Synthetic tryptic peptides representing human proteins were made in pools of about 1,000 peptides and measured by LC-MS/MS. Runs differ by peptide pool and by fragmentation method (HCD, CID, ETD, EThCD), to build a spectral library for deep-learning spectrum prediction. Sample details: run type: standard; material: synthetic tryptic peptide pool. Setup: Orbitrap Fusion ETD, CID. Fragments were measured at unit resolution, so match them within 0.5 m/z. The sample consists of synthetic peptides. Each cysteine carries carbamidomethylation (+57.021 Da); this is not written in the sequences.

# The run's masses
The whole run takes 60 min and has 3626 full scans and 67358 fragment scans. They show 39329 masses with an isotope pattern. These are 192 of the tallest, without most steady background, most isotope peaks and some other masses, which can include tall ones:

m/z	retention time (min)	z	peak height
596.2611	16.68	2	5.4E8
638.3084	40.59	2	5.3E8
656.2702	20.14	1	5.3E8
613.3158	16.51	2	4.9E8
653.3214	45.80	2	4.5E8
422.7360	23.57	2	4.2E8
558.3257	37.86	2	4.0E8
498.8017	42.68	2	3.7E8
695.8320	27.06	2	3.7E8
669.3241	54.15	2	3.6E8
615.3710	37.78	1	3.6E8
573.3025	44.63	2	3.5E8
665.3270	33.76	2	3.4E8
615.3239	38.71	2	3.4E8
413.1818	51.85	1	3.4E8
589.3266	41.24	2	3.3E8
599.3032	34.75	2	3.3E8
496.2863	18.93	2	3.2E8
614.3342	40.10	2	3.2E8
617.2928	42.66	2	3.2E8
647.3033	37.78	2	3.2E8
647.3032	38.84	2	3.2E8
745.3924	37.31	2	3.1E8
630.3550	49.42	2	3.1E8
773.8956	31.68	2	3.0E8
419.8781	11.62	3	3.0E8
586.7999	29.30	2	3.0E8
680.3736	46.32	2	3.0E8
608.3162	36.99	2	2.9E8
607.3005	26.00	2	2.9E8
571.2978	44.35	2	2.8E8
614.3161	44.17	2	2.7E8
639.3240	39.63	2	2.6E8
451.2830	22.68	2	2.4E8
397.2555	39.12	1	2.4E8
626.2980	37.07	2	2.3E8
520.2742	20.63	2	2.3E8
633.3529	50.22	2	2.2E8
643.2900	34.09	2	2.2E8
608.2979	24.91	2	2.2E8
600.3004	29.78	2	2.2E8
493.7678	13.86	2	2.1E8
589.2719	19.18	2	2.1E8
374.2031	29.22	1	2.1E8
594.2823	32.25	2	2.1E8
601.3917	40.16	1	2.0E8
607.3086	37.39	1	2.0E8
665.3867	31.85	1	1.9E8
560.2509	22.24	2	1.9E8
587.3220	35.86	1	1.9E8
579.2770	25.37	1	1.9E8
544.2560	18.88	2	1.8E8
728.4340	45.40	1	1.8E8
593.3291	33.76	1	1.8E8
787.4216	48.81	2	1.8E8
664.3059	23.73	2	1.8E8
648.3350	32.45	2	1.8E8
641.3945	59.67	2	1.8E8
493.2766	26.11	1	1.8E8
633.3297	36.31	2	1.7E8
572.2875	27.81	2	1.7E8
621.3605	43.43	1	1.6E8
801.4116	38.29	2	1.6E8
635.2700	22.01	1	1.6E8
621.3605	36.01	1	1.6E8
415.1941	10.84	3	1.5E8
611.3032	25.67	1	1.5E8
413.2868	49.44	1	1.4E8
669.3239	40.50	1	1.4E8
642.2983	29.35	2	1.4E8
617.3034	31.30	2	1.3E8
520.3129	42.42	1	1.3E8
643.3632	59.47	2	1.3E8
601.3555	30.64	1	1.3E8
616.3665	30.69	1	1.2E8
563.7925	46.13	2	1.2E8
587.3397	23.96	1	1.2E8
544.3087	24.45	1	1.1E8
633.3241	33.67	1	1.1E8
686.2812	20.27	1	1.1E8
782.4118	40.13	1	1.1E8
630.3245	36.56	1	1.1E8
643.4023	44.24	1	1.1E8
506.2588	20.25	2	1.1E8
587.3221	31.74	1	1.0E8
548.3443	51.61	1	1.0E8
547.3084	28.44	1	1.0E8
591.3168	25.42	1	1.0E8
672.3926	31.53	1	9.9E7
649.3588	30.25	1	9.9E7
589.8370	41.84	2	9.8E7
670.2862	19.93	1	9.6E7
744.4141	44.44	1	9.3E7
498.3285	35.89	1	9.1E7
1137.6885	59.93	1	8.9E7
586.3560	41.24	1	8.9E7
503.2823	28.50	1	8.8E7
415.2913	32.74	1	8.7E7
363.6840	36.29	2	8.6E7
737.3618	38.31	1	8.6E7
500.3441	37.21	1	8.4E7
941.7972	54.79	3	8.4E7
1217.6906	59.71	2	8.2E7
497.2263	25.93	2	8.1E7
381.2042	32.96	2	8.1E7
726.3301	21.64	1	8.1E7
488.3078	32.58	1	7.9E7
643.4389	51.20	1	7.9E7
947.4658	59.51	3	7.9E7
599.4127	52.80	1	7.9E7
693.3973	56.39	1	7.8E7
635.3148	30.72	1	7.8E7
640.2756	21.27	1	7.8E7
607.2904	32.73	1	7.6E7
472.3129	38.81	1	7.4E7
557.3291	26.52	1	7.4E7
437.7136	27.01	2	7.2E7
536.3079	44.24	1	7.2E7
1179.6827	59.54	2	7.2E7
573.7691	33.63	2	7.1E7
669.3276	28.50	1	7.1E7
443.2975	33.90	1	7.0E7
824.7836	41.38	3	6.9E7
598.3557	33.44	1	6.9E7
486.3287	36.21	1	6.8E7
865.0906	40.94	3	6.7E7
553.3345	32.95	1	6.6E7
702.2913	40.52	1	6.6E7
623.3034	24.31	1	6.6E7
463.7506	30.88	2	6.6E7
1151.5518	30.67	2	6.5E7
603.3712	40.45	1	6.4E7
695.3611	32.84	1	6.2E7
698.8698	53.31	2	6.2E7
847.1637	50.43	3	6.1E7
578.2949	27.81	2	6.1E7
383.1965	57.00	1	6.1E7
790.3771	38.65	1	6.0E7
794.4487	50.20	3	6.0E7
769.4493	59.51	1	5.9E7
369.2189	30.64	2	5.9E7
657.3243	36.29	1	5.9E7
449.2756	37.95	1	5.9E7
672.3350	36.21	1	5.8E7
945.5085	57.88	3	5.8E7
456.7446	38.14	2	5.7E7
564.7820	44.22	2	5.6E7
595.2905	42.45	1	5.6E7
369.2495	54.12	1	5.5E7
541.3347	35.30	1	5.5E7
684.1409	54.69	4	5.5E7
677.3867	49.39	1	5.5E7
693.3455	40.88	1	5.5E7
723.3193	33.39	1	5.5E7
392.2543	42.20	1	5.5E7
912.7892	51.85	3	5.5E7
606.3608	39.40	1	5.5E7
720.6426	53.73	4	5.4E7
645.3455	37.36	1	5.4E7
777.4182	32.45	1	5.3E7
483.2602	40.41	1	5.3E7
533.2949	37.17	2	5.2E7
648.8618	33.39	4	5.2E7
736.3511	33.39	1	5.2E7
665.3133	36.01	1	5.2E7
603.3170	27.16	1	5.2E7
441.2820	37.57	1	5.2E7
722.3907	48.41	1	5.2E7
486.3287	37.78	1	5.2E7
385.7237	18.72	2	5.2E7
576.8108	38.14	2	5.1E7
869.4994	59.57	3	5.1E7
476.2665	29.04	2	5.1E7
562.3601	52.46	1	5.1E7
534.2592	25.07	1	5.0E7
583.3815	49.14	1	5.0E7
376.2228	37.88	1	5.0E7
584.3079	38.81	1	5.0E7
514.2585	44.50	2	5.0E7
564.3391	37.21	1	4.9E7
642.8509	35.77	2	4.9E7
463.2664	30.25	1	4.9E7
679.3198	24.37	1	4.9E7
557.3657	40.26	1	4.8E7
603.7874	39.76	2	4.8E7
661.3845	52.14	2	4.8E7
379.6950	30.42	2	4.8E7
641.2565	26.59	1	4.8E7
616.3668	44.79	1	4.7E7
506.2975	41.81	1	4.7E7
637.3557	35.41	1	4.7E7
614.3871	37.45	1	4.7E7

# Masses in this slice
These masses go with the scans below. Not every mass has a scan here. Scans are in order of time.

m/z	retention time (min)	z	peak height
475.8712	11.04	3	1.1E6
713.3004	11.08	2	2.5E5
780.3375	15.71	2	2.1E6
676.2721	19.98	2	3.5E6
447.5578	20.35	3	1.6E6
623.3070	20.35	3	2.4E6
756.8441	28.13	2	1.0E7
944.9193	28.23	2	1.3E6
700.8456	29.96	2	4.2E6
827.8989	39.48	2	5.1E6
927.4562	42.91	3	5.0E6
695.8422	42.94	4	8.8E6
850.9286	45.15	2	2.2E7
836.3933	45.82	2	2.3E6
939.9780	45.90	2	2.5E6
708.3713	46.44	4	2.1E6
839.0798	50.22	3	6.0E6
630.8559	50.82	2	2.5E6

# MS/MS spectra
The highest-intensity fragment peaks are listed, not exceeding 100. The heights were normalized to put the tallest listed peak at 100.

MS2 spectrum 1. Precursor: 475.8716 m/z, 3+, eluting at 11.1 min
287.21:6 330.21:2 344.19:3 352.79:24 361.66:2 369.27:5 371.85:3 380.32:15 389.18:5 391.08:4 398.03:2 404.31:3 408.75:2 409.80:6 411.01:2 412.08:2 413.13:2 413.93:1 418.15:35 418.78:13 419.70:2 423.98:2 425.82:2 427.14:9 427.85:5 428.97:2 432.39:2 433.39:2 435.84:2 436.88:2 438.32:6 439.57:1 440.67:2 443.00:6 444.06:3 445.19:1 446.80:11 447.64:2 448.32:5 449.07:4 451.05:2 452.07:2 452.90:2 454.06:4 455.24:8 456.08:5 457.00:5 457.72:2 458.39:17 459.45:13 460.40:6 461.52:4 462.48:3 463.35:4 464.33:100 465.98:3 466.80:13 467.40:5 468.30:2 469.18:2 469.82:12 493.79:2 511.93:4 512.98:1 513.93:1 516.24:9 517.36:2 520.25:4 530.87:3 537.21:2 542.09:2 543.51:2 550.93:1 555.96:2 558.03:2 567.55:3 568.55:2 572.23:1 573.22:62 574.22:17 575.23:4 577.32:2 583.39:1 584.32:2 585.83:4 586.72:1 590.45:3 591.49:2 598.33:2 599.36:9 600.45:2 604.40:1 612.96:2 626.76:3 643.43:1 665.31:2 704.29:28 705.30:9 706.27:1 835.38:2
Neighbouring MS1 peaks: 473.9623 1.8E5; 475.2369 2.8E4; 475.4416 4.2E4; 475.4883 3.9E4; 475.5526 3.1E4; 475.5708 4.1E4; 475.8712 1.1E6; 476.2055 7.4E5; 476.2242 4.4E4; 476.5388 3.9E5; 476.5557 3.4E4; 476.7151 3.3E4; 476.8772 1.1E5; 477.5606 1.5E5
Assignments: 573.22 = y5; 418.15 = b7-18(2+); 704.29 = y6; 352.79 = y6(2+) or b6-18(2+); 574.22 = y5+i; 446.80 = b8-18(2+); 705.30 = y6+i; 516.24 = y4; 599.36 = y10(2+); 427.14 = b7(2+); 369.27 = y3; 517.36 = y4+i
Peptide call: EVNHQNMGM[Oxidation]NVH
Match confidence: 0.99

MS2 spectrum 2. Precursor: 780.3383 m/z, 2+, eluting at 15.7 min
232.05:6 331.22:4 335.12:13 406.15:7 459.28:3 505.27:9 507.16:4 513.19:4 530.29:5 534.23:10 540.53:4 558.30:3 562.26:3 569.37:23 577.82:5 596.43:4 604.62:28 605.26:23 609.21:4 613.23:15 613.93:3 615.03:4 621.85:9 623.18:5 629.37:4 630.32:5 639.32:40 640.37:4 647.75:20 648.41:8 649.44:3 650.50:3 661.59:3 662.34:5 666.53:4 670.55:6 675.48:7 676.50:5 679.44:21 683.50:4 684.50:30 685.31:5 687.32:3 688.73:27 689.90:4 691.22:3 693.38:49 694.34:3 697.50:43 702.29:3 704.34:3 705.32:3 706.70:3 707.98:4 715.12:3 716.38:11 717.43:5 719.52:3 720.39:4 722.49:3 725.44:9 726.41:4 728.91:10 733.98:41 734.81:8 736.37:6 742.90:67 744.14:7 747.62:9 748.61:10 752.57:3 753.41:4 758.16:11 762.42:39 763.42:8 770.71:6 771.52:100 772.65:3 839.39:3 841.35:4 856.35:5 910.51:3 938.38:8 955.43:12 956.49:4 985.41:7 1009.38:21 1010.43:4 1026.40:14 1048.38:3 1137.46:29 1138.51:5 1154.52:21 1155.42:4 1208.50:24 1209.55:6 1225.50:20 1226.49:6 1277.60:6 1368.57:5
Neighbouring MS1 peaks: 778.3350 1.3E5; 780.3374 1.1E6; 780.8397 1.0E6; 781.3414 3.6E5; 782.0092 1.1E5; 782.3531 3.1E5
Assignments: 771.52 = precursor-18(2+); 742.90 = b14(2+); 693.38 = b13(2+); 733.98 = b14-18(2+); 1137.46 = b11-17; 1208.50 = b12-17; 605.26 = y6; 1009.38 = b10-17; 1154.52 = b11; 1225.50 = b12; 613.23 = b12(2+); 1026.40 = b10; 335.12 = y3; 955.43 = b9; 716.38 = y14(2+); 534.23 = y5; 938.38 = b9-17; 406.15 = y4; 985.41 = y10; 1226.49 = b12+i; 1209.55 = b12-17+i; 1368.57 = b13-17; 1138.51 = b11-17+i; 856.35 = b8; 1010.43 = b10-17+i; 841.35 = y8; 1155.42 = b11+i; 956.49 = b9+i; 839.39 = b8-17; 558.30 = b5-17; 704.34 = y7; 702.29 = b7-17; 687.32 = y7-17
Peptide call: QGTCQGSHVAQACVG
Match confidence: 0.99

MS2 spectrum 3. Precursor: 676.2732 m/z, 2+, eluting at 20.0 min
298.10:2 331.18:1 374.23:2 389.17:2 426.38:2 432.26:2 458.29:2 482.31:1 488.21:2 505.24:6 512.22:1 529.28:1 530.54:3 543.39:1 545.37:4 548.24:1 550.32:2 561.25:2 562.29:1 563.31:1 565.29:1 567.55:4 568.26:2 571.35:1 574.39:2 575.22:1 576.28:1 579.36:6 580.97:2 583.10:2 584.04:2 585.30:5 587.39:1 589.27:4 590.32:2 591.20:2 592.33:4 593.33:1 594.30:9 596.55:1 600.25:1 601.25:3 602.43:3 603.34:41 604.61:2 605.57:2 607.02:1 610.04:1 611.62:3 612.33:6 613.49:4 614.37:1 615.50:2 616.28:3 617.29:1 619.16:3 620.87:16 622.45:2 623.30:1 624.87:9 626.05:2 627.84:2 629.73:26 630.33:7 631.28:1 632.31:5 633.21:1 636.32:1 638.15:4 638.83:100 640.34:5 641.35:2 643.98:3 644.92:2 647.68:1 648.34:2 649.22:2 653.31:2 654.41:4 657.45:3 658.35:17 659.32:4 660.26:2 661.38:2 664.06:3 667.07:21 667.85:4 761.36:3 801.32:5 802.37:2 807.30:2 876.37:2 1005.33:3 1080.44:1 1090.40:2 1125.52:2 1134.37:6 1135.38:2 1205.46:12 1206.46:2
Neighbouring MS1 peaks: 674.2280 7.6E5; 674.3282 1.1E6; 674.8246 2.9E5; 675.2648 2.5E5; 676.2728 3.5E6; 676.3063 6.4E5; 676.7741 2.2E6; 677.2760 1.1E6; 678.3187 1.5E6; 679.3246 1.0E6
Assignments: 638.83 = b11(2+); 603.34 = b10(2+); 629.73 = b11-18(2+); 667.07 = precursor-18(2+); 1205.46 = b10; 594.30 = b10-18(2+); 1134.37 = b9; 632.31 = b5; 545.37 = b4; 761.36 = b6; 1005.33 = b8; 1206.46 = b10+i; 591.20 = y6; 1135.38 = b9+i; 633.21 = b5+i
Peptide call: DRWSSEDEEAAG
Match confidence: 0.99

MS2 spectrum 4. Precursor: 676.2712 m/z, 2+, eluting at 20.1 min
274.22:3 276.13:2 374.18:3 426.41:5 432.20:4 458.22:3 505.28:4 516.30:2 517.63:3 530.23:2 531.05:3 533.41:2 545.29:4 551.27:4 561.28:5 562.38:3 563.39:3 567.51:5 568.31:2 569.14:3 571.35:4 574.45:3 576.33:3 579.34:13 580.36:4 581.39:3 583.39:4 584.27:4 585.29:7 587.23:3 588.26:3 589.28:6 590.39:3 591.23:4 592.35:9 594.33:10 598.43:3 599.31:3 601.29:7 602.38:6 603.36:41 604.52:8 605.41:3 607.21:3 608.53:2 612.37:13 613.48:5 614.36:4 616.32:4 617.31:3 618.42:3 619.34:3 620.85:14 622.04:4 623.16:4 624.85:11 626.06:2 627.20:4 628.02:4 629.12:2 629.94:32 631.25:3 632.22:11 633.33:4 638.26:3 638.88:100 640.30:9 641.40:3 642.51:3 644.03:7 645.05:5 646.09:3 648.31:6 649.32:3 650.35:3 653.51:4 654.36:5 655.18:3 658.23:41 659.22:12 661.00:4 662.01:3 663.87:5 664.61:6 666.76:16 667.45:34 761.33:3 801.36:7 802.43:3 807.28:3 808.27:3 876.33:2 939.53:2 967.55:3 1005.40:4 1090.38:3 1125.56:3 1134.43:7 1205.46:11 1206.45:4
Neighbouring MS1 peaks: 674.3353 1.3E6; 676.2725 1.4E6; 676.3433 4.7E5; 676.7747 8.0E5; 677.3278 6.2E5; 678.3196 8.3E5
The same precursor as scan 3 and at about the same time. Shared peaks include scan 3's b5, b6, b8, b9, b10, b10(2+), b11(2+) and y6.
Assignments: 638.88 = b11(2+); 603.36 = b10(2+); 667.45 = precursor-18(2+); 629.94 = b11-18(2+); 1205.46 = b10; 632.22 = b5; 594.33 = b10-18(2+); 1134.43 = b9; 545.29 = b4; 591.23 = y6; 633.33 = b5+i; 1206.45 = b10+i; 1005.40 = b8; 807.28 = y8; 761.33 = b6
Peptide call: DRWSSEDEEAAG
Match confidence: 0.99

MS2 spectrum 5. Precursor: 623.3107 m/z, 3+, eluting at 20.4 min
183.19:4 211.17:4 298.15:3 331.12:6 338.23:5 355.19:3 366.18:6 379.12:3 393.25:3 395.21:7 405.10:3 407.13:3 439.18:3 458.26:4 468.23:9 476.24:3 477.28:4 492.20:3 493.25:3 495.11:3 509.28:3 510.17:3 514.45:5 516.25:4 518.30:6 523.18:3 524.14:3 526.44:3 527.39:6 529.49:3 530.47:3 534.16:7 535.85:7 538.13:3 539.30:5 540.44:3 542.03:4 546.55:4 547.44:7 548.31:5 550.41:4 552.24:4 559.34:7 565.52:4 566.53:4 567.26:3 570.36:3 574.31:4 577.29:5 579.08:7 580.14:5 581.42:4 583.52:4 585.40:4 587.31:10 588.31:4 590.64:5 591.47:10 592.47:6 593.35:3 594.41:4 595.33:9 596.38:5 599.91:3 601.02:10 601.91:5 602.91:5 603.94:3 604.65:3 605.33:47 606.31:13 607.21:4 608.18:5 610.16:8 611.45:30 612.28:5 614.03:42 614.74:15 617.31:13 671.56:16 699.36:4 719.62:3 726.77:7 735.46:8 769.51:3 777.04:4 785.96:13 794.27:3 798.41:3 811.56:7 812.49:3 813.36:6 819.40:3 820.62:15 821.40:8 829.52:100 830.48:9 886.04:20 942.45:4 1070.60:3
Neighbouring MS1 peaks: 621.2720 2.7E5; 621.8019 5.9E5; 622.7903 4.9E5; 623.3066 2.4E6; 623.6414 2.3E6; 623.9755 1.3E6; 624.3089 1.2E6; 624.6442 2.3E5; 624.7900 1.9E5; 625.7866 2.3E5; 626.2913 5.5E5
Assignments: 829.52 = y15(2+); 611.45 = b6-17; 886.04 = y16(2+); 671.56 = y12(2+); 820.62 = y15-18(2+); 617.31 = precursor-18(3+); 785.96 = y14(2+); 468.23 = y4; 813.36 = y7; 331.12 = y3; 612.28 = b6-17+i; 539.30 = y5; 211.17 = b2; 699.36 = y6; 942.45 = y8; 183.19 = a2; 1070.60 = y9; 298.15 = b3; 798.41 = b8
Peptide call: PLSTQTGIQENCAHGVR
Match confidence: 0.90

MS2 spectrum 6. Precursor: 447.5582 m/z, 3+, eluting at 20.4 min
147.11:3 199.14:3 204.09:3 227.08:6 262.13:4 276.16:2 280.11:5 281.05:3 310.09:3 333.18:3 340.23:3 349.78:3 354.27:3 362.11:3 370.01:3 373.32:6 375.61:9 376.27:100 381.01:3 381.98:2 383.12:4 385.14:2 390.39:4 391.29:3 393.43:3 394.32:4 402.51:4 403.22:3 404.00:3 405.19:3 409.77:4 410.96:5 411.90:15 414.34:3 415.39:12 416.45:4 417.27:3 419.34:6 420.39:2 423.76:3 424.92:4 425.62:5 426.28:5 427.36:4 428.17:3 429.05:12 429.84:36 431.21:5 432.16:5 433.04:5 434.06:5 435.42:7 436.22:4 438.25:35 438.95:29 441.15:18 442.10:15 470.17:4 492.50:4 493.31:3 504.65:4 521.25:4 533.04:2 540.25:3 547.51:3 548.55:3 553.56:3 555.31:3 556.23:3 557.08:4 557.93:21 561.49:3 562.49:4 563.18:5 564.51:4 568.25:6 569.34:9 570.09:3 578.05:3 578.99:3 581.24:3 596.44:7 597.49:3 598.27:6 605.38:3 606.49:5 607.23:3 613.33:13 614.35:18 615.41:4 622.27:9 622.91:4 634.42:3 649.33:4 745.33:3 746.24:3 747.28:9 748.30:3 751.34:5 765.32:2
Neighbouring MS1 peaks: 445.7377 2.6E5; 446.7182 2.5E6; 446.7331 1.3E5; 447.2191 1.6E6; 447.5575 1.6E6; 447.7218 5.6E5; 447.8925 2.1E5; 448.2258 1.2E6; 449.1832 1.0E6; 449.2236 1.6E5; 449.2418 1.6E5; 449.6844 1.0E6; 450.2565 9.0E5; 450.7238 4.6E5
Assignments: 557.93 = y9(2+); 613.33 = y10-18(2+); 415.39 = y10(3+); 569.34 = b9(2+); 622.27 = y10(2+); 227.08 = b2; 470.17 = y4; 204.09 = y2; 340.23 = b3; 333.18 = y3; 147.11 = y1; 745.33 = y6
Peptide call: PELQQFQHEGK
Match confidence: 0.99

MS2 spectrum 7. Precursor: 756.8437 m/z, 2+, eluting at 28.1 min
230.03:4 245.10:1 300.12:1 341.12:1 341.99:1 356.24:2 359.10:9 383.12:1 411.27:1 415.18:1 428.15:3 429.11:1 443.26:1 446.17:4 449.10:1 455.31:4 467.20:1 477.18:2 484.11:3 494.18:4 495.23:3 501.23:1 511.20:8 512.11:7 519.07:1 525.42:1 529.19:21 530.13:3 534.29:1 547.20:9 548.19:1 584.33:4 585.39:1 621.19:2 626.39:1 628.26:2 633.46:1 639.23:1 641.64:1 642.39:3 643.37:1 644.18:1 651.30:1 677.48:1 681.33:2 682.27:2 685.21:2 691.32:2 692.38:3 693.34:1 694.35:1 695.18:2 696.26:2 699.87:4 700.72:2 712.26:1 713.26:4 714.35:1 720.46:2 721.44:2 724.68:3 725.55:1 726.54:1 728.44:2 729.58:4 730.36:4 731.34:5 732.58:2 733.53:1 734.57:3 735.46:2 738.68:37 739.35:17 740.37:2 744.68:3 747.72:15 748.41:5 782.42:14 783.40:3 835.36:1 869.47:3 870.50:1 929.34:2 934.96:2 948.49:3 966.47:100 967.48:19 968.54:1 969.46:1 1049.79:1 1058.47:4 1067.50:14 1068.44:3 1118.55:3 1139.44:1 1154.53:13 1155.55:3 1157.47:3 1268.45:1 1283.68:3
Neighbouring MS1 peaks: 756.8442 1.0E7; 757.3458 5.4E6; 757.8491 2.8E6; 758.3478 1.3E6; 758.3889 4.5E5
Assignments: 966.47 = y9; 529.19 = b5-18; 967.48 = y9+i; 747.72 = precursor-18(2+); 782.42 = y7; 1067.50 = y10; 1154.53 = y11; 359.10 = b3; 547.20 = b5; 731.34 = b7; 584.33 = y5; 455.31 = y4; 1058.47 = b10; 446.17 = b4; 230.03 = b2; 699.87 = y13(2+); 713.26 = b7-18; 869.47 = y8; 1068.44 = y10+i; 642.39 = y12(2+); 1157.47 = b11; 948.49 = y9-18; 428.15 = b4-18; 1155.55 = y11+i; 783.40 = y7+i; 1283.68 = y12; 356.24 = y3; 870.50 = y8+i; 548.19 = b5+i; 585.39 = y5+i
Peptide call: NDESTPSPTEVHSL
Match confidence: 0.99

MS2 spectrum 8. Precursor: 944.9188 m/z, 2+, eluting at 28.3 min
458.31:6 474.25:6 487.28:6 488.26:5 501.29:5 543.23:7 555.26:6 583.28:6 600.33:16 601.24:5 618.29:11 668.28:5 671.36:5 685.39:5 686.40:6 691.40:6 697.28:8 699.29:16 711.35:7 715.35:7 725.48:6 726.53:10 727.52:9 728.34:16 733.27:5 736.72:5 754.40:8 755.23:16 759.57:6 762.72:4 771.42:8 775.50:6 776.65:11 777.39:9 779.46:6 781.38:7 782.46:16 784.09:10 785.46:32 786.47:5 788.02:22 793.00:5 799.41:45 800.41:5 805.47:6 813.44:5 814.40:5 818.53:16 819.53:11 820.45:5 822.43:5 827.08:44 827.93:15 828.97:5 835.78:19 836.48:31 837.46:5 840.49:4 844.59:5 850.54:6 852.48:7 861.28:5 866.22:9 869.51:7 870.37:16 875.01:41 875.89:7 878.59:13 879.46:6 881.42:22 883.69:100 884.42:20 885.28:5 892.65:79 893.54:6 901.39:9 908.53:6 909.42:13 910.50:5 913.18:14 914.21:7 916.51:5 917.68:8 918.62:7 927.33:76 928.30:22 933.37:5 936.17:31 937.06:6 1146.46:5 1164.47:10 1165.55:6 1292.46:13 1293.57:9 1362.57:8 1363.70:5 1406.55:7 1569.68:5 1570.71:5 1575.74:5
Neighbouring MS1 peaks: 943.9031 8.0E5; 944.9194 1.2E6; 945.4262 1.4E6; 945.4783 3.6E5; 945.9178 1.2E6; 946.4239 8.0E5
Assignments: 892.65 = b16(2+); 785.46 = b14(2+); 936.17 = precursor-18(2+); 788.02 = y14(2+); 1292.46 = b12; 909.42 = y16(2+); 1164.47 = b11; 1293.57 = b12+i; 1362.57 = y12; 1406.55 = b13; 908.53 = y8-17; 1165.55 = b11+i; 725.48 = y6; 1570.71 = b14+i; 1146.46 = b11-18; 1569.68 = b14; 685.39 = a7; 1363.70 = y12+i
Peptide call: AQDPDEGHNSIQNYTIS
Match confidence: 0.99

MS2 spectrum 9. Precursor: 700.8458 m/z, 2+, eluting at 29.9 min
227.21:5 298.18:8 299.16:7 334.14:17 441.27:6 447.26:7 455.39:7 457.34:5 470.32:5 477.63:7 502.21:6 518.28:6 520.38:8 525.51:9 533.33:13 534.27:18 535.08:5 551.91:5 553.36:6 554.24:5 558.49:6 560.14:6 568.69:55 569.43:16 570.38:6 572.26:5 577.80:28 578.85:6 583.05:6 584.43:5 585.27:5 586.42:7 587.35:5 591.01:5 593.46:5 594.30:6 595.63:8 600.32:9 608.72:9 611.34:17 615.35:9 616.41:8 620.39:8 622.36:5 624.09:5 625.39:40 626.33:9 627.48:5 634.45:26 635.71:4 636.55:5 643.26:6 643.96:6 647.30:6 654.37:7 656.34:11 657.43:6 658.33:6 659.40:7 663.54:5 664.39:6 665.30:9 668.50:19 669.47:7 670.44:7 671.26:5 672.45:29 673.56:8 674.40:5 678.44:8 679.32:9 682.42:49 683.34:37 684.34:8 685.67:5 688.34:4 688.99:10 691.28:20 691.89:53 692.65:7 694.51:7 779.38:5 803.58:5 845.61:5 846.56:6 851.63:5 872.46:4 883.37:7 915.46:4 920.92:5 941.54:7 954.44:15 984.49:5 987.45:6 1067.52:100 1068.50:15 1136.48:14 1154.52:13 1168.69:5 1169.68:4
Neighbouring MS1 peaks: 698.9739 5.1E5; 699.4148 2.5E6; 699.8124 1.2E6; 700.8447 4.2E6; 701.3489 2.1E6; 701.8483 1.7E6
Assignments: 1067.52 = b11; 691.89 = precursor-18(2+); 577.80 = b12(2+); 634.45 = b13(2+); 534.27 = b11(2+); 334.14 = y3; 954.44 = b10; 1068.50 = b11+i; 1136.48 = b12-18; 1154.52 = b12; 656.34 = y13-18(2+); 608.72 = y12(2+); 665.30 = y6; 883.37 = b9; 447.26 = y4; 647.30 = y6-18; 518.28 = y5; 987.45 = y9; 779.38 = y7; 457.34 = a6; 622.36 = b7
Peptide call: ALGTAAHNM[Oxidation]AISLD
Match confidence: 0.98

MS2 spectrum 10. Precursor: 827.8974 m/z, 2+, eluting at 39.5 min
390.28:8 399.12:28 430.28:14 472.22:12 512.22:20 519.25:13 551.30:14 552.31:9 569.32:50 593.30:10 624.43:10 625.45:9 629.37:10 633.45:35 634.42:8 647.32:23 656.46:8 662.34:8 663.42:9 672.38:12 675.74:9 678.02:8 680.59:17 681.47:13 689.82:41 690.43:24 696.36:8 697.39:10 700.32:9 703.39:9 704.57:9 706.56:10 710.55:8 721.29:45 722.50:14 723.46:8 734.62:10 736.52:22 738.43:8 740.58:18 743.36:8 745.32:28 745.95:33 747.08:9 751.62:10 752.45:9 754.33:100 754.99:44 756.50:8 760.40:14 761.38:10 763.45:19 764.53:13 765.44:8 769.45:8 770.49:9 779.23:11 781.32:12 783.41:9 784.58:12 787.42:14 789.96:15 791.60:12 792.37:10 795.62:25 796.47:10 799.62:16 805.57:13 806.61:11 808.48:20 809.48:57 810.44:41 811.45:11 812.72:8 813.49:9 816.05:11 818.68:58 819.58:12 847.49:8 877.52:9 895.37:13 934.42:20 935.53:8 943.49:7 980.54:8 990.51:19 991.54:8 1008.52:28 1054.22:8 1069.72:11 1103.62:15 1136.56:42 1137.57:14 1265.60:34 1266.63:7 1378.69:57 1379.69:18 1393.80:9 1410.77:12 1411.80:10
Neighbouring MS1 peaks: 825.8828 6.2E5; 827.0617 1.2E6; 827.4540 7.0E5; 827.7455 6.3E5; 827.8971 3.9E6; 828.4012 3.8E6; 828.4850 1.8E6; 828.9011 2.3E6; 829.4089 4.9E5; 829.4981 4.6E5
Assignments: 754.33 = b13(2+); 818.68 = precursor-18(2+); 1378.69 = b12; 721.29 = b6; 1136.56 = b10; 689.82 = b12(2+); 633.45 = b11(2+); 1265.60 = b11; 1008.52 = b9; 647.32 = y5; 934.42 = y8; 808.48 = b7; 990.51 = b9-18; 1379.69 = b12+i; 760.40 = y6; 1137.57 = b10+i; 895.37 = b8; 519.25 = y4; 593.30 = b5; 703.39 = b6-18; 770.49 = y13(2+); 390.28 = y3; 847.49 = y7; 935.53 = y8+i; 743.36 = y6-17; 1266.63 = b11+i
Peptide call: DVQHLQSSLQELEE
Match confidence: 0.99

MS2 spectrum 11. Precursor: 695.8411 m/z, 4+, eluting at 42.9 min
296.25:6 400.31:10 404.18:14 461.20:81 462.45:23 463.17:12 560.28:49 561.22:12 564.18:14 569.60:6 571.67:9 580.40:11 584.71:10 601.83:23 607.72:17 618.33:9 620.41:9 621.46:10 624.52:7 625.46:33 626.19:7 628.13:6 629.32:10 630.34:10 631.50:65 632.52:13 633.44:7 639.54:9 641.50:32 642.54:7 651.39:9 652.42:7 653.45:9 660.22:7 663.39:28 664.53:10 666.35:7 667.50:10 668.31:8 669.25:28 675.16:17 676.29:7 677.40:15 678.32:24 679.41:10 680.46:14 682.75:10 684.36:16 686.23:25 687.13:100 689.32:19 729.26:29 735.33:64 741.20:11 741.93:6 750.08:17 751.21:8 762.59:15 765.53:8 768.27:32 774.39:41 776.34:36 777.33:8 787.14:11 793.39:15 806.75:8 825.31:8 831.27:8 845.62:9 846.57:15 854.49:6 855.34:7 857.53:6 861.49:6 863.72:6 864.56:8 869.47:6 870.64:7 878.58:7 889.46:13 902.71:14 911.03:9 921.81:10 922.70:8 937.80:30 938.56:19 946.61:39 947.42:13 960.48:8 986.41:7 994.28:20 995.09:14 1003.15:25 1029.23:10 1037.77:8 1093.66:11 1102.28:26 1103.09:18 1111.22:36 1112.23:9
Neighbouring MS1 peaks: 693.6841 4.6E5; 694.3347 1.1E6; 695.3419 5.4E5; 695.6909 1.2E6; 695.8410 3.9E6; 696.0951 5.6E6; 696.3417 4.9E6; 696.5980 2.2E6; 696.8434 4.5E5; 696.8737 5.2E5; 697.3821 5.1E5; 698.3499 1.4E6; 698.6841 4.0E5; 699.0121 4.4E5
Assignments: 461.20 = y4; 631.50 = b17(3+); 560.28 = y5; 774.39 = b21(3+) or b7-17; 946.61 = b17(2+); 776.34 = y7; 1111.22 = b20(2+); 1003.15 = b18(2+); 689.32 = y6; 762.59 = y14(2+); 404.18 = y3; 889.46 = y8; 561.22 = y5+i; 911.03 = b16(2+); 960.48 = y9; 777.33 = y7+i; 870.64 = y16(2+); 861.49 = y16-18(2+); 854.49 = b15(2+)
Peptide call: QDLEAAYHITDIHEALALSEVGNDR
Match confidence: 0.99

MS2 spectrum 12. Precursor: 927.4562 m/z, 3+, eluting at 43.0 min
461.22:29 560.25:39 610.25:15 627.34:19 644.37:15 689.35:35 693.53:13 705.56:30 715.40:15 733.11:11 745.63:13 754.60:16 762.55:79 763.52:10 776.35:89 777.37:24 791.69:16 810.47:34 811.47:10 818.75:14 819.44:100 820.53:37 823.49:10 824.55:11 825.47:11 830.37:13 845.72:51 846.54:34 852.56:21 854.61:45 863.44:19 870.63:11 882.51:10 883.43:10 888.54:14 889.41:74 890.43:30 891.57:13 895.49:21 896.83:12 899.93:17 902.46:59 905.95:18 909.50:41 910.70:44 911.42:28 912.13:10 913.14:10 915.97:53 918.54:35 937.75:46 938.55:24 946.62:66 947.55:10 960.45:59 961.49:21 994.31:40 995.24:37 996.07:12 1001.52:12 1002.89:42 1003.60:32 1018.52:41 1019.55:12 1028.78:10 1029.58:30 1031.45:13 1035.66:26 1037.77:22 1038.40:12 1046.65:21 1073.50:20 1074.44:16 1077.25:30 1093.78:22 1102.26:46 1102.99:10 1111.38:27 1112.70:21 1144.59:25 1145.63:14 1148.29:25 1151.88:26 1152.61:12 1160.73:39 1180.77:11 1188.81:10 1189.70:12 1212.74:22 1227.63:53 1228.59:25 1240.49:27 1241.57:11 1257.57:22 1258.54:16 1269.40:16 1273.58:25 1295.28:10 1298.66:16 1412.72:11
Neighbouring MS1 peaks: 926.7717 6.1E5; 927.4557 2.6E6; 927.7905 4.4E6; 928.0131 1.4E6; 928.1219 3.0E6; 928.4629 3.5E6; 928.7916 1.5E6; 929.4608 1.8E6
Same neutral mass as scan 11, at another charge and at about the same time. Recurring here: scan 11's y4, y5, y6, y7, y8, y9, y14(2+) and y16(2+).
Assignments: 776.35 = y7; 762.55 = y14(2+); 889.41 = y8; 946.62 = b17(2+); 960.45 = y9; 854.61 = b15(2+); 1002.89 = b18(2+); 560.25 = y5; 1160.73 = b21(2+); 689.35 = y6; 1077.25 = y19(2+); 890.43 = y8+i; 461.22 = y4; 911.42 = b8-17 or b16(2+); 1240.49 = b11-17; 1148.29 = y21(2+); 1273.58 = y12; 1144.59 = y11; 777.37 = y7+i; 1212.74 = y22(2+); 1257.57 = b11; 1046.65 = b19(2+); 961.49 = y9+i; 1112.70 = y20(2+); 1073.50 = y10; 1074.44 = y10+i; 754.60 = b13(2+); 1269.40 = y23(2+); 1258.54 = b11+i; 610.25 = b6-18; 1145.63 = y11+i; 1241.57 = b11-17+i; 870.63 = y16(2+)
Peptide call: QDLEAAYHITDIHEALALSEVGNDR
Match confidence: 0.99

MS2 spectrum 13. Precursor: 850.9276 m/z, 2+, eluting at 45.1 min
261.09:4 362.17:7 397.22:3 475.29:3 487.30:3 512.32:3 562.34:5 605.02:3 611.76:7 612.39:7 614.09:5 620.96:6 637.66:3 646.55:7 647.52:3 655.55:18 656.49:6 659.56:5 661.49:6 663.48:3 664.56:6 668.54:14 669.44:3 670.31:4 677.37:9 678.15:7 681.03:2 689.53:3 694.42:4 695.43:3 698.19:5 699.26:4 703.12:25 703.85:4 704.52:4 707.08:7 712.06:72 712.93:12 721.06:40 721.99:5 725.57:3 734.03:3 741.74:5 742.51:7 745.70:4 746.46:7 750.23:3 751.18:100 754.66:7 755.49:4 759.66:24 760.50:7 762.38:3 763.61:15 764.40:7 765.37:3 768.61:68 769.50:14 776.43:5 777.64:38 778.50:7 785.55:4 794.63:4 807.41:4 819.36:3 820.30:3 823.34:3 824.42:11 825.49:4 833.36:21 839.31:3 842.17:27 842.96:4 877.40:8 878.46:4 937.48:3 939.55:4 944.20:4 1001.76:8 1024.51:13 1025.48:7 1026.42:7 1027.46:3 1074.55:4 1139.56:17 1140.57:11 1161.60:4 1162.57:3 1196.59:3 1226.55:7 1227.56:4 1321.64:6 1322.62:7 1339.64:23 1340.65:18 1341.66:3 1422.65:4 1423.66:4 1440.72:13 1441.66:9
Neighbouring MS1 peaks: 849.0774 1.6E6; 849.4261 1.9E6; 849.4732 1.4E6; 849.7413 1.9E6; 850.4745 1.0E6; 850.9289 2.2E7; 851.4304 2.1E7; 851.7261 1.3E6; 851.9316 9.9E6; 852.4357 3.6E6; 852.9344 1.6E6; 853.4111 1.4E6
Assignments: 751.18 = y13(2+); 712.06 = b13-18(2+); 768.61 = b14-18(2+); 721.06 = b13(2+); 777.64 = b14(2+); 842.17 = precursor-18(2+); 1339.64 = b12; 1340.65 = b12+i; 1139.56 = b10; 1024.51 = b9; 1440.72 = b13; 824.42 = y7; 1140.57 = b10+i; 677.37 = y6; 1441.66 = b13+i; 877.40 = b8; 1226.55 = b11; 362.17 = y3; 1322.62 = b12-17; 746.46 = b7-18; 1025.48 = b9+i; 764.40 = b7; 1321.64 = b12-18; 562.34 = y5; 261.09 = y2; 825.49 = y7+i; 878.46 = b8+i; 1161.60 = y10; 1227.56 = b11+i; 1422.65 = b13-18; 1074.55 = y9; 1162.57 = y10+i; 475.29 = y4; 512.32 = a5; 937.48 = y8; 765.37 = b7+i
Peptide call: LSPNQSHLFDSLTLE
Match confidence: 0.99

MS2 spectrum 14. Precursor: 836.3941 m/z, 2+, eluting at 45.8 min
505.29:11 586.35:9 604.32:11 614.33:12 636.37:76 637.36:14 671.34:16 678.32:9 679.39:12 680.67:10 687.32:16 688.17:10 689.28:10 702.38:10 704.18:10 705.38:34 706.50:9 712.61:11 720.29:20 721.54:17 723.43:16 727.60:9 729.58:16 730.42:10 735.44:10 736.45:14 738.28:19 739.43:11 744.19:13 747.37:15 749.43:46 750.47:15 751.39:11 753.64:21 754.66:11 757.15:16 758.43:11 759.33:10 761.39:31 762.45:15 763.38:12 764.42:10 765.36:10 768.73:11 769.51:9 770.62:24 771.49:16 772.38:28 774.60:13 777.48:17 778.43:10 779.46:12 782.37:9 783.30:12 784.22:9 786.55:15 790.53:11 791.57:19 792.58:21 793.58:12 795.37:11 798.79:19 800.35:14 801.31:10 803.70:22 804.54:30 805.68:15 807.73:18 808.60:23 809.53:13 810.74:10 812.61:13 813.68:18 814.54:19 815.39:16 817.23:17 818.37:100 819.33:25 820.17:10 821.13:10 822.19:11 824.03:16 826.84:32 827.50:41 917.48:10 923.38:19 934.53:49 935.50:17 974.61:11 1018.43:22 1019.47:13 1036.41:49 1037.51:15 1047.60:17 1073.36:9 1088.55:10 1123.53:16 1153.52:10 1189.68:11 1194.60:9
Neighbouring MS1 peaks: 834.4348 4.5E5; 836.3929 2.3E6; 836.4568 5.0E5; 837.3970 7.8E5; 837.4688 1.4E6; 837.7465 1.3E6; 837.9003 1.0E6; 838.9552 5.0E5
Assignments: 636.37 = y6; 934.53 = y9; 1036.41 = b9; 749.43 = y7; 827.50 = precursor-18(2+); 1018.43 = b9-18; 720.29 = b6-18; 923.38 = b8; 738.28 = b6; 1047.60 = y10; 935.50 = y9+i; 750.47 = y7+i; 1037.51 = b9+i; 637.36 = y6+i; 795.37 = b7; 739.43 = b6+i; 1194.60 = y11
Peptide call: SCDDFLGQLPNGHVL
Match confidence: 0.99

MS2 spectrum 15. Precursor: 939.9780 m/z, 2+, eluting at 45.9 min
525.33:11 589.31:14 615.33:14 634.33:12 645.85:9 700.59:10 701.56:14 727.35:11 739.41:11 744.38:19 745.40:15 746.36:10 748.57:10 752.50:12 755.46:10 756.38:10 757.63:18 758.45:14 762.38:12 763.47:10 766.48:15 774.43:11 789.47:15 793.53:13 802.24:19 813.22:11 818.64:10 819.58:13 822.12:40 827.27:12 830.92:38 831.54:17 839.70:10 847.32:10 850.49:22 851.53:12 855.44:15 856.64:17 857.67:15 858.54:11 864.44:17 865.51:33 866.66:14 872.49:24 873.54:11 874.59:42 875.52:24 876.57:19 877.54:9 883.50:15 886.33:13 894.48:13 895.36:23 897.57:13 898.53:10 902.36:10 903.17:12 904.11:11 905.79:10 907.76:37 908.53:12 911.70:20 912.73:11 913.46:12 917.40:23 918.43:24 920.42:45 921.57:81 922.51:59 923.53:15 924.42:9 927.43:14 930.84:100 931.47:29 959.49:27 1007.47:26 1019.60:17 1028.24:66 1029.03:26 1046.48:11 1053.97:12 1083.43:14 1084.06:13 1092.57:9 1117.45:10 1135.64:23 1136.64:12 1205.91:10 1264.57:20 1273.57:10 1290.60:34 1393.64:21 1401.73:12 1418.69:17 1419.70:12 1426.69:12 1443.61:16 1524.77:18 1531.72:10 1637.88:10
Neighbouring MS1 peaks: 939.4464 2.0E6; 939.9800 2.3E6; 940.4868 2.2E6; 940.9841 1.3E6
Assignments: 930.84 = precursor-18(2+); 920.42 = y8; 874.59 = b15(2+); 830.92 = b14(2+); 1290.60 = b11; 959.49 = b8; 1007.47 = y9; 872.49 = b7; 1135.64 = y10; 1393.64 = y12; 1264.57 = y11; 744.38 = b6; 1524.77 = y13; 1418.69 = b12; 855.44 = b7-17; 615.33 = b5; 589.31 = y5; 819.58 = y14(2+); 1136.64 = y10+i; 1419.70 = b12+i; 727.35 = b6-17; 873.54 = b7+i; 1273.57 = b11-17; 1637.88 = y14; 1531.72 = b13
Peptide call: QILMEEKSPSFQLESL
Match confidence: 0.99

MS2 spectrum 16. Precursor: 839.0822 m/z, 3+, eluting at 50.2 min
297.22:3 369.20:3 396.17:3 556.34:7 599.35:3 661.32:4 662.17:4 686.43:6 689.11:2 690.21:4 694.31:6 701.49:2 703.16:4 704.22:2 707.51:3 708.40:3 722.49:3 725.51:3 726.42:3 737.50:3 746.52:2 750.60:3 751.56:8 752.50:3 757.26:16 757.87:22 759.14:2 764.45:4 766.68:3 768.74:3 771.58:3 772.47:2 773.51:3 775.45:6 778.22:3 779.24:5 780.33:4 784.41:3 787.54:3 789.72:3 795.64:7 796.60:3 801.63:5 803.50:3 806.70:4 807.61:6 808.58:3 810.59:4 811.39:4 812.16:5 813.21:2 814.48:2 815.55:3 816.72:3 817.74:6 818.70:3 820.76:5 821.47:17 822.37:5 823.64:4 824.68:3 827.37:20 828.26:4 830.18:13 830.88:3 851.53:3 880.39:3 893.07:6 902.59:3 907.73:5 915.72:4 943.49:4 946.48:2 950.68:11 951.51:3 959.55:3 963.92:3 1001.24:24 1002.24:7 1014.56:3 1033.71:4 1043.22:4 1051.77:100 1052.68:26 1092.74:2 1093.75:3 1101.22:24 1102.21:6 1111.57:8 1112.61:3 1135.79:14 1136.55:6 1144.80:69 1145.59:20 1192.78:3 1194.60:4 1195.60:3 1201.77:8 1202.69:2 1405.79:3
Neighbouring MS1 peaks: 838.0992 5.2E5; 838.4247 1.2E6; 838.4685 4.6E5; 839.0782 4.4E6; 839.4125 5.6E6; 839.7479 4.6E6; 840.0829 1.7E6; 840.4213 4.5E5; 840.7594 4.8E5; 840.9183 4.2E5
Assignments: 1051.77 = y18(2+); 1144.80 = y20(2+); 1101.22 = y19(2+); 1001.24 = y17(2+); 1135.79 = y20-18(2+); 950.68 = y16(2+); 1111.57 = b11-17; 1112.61 = b11-17+i; 946.48 = y7
Peptide call: INSVTTDNIGLLSQLDHPHFFM[Oxidation]
Match confidence: 0.99

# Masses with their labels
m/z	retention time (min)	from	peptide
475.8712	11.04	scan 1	EVNHQNMGM[Oxidation]NVH
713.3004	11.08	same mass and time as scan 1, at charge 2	EVNHQNMGM[Oxidation]NVH
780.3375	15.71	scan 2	QGTCQGSHVAQACVG
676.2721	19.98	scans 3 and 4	DRWSSEDEEAAG
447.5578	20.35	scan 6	PELQQFQHEGK
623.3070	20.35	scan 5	PLSTQTGIQENCAHGVR
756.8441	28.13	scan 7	NDESTPSPTEVHSL
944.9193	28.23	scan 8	AQDPDEGHNSIQNYTIS
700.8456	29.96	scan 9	ALGTAAHNM[Oxidation]AISLD
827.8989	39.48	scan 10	DVQHLQSSLQELEE
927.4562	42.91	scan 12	QDLEAAYHITDIHEALALSEVGNDR
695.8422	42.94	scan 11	QDLEAAYHITDIHEALALSEVGNDR
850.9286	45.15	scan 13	LSPNQSHLFDSLTLE
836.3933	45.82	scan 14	SCDDFLGQLPNGHVL
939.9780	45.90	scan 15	QILMEEKSPSFQLESL
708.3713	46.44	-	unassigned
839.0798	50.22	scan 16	INSVTTDNIGLLSQLDHPHFFM[Oxidation]
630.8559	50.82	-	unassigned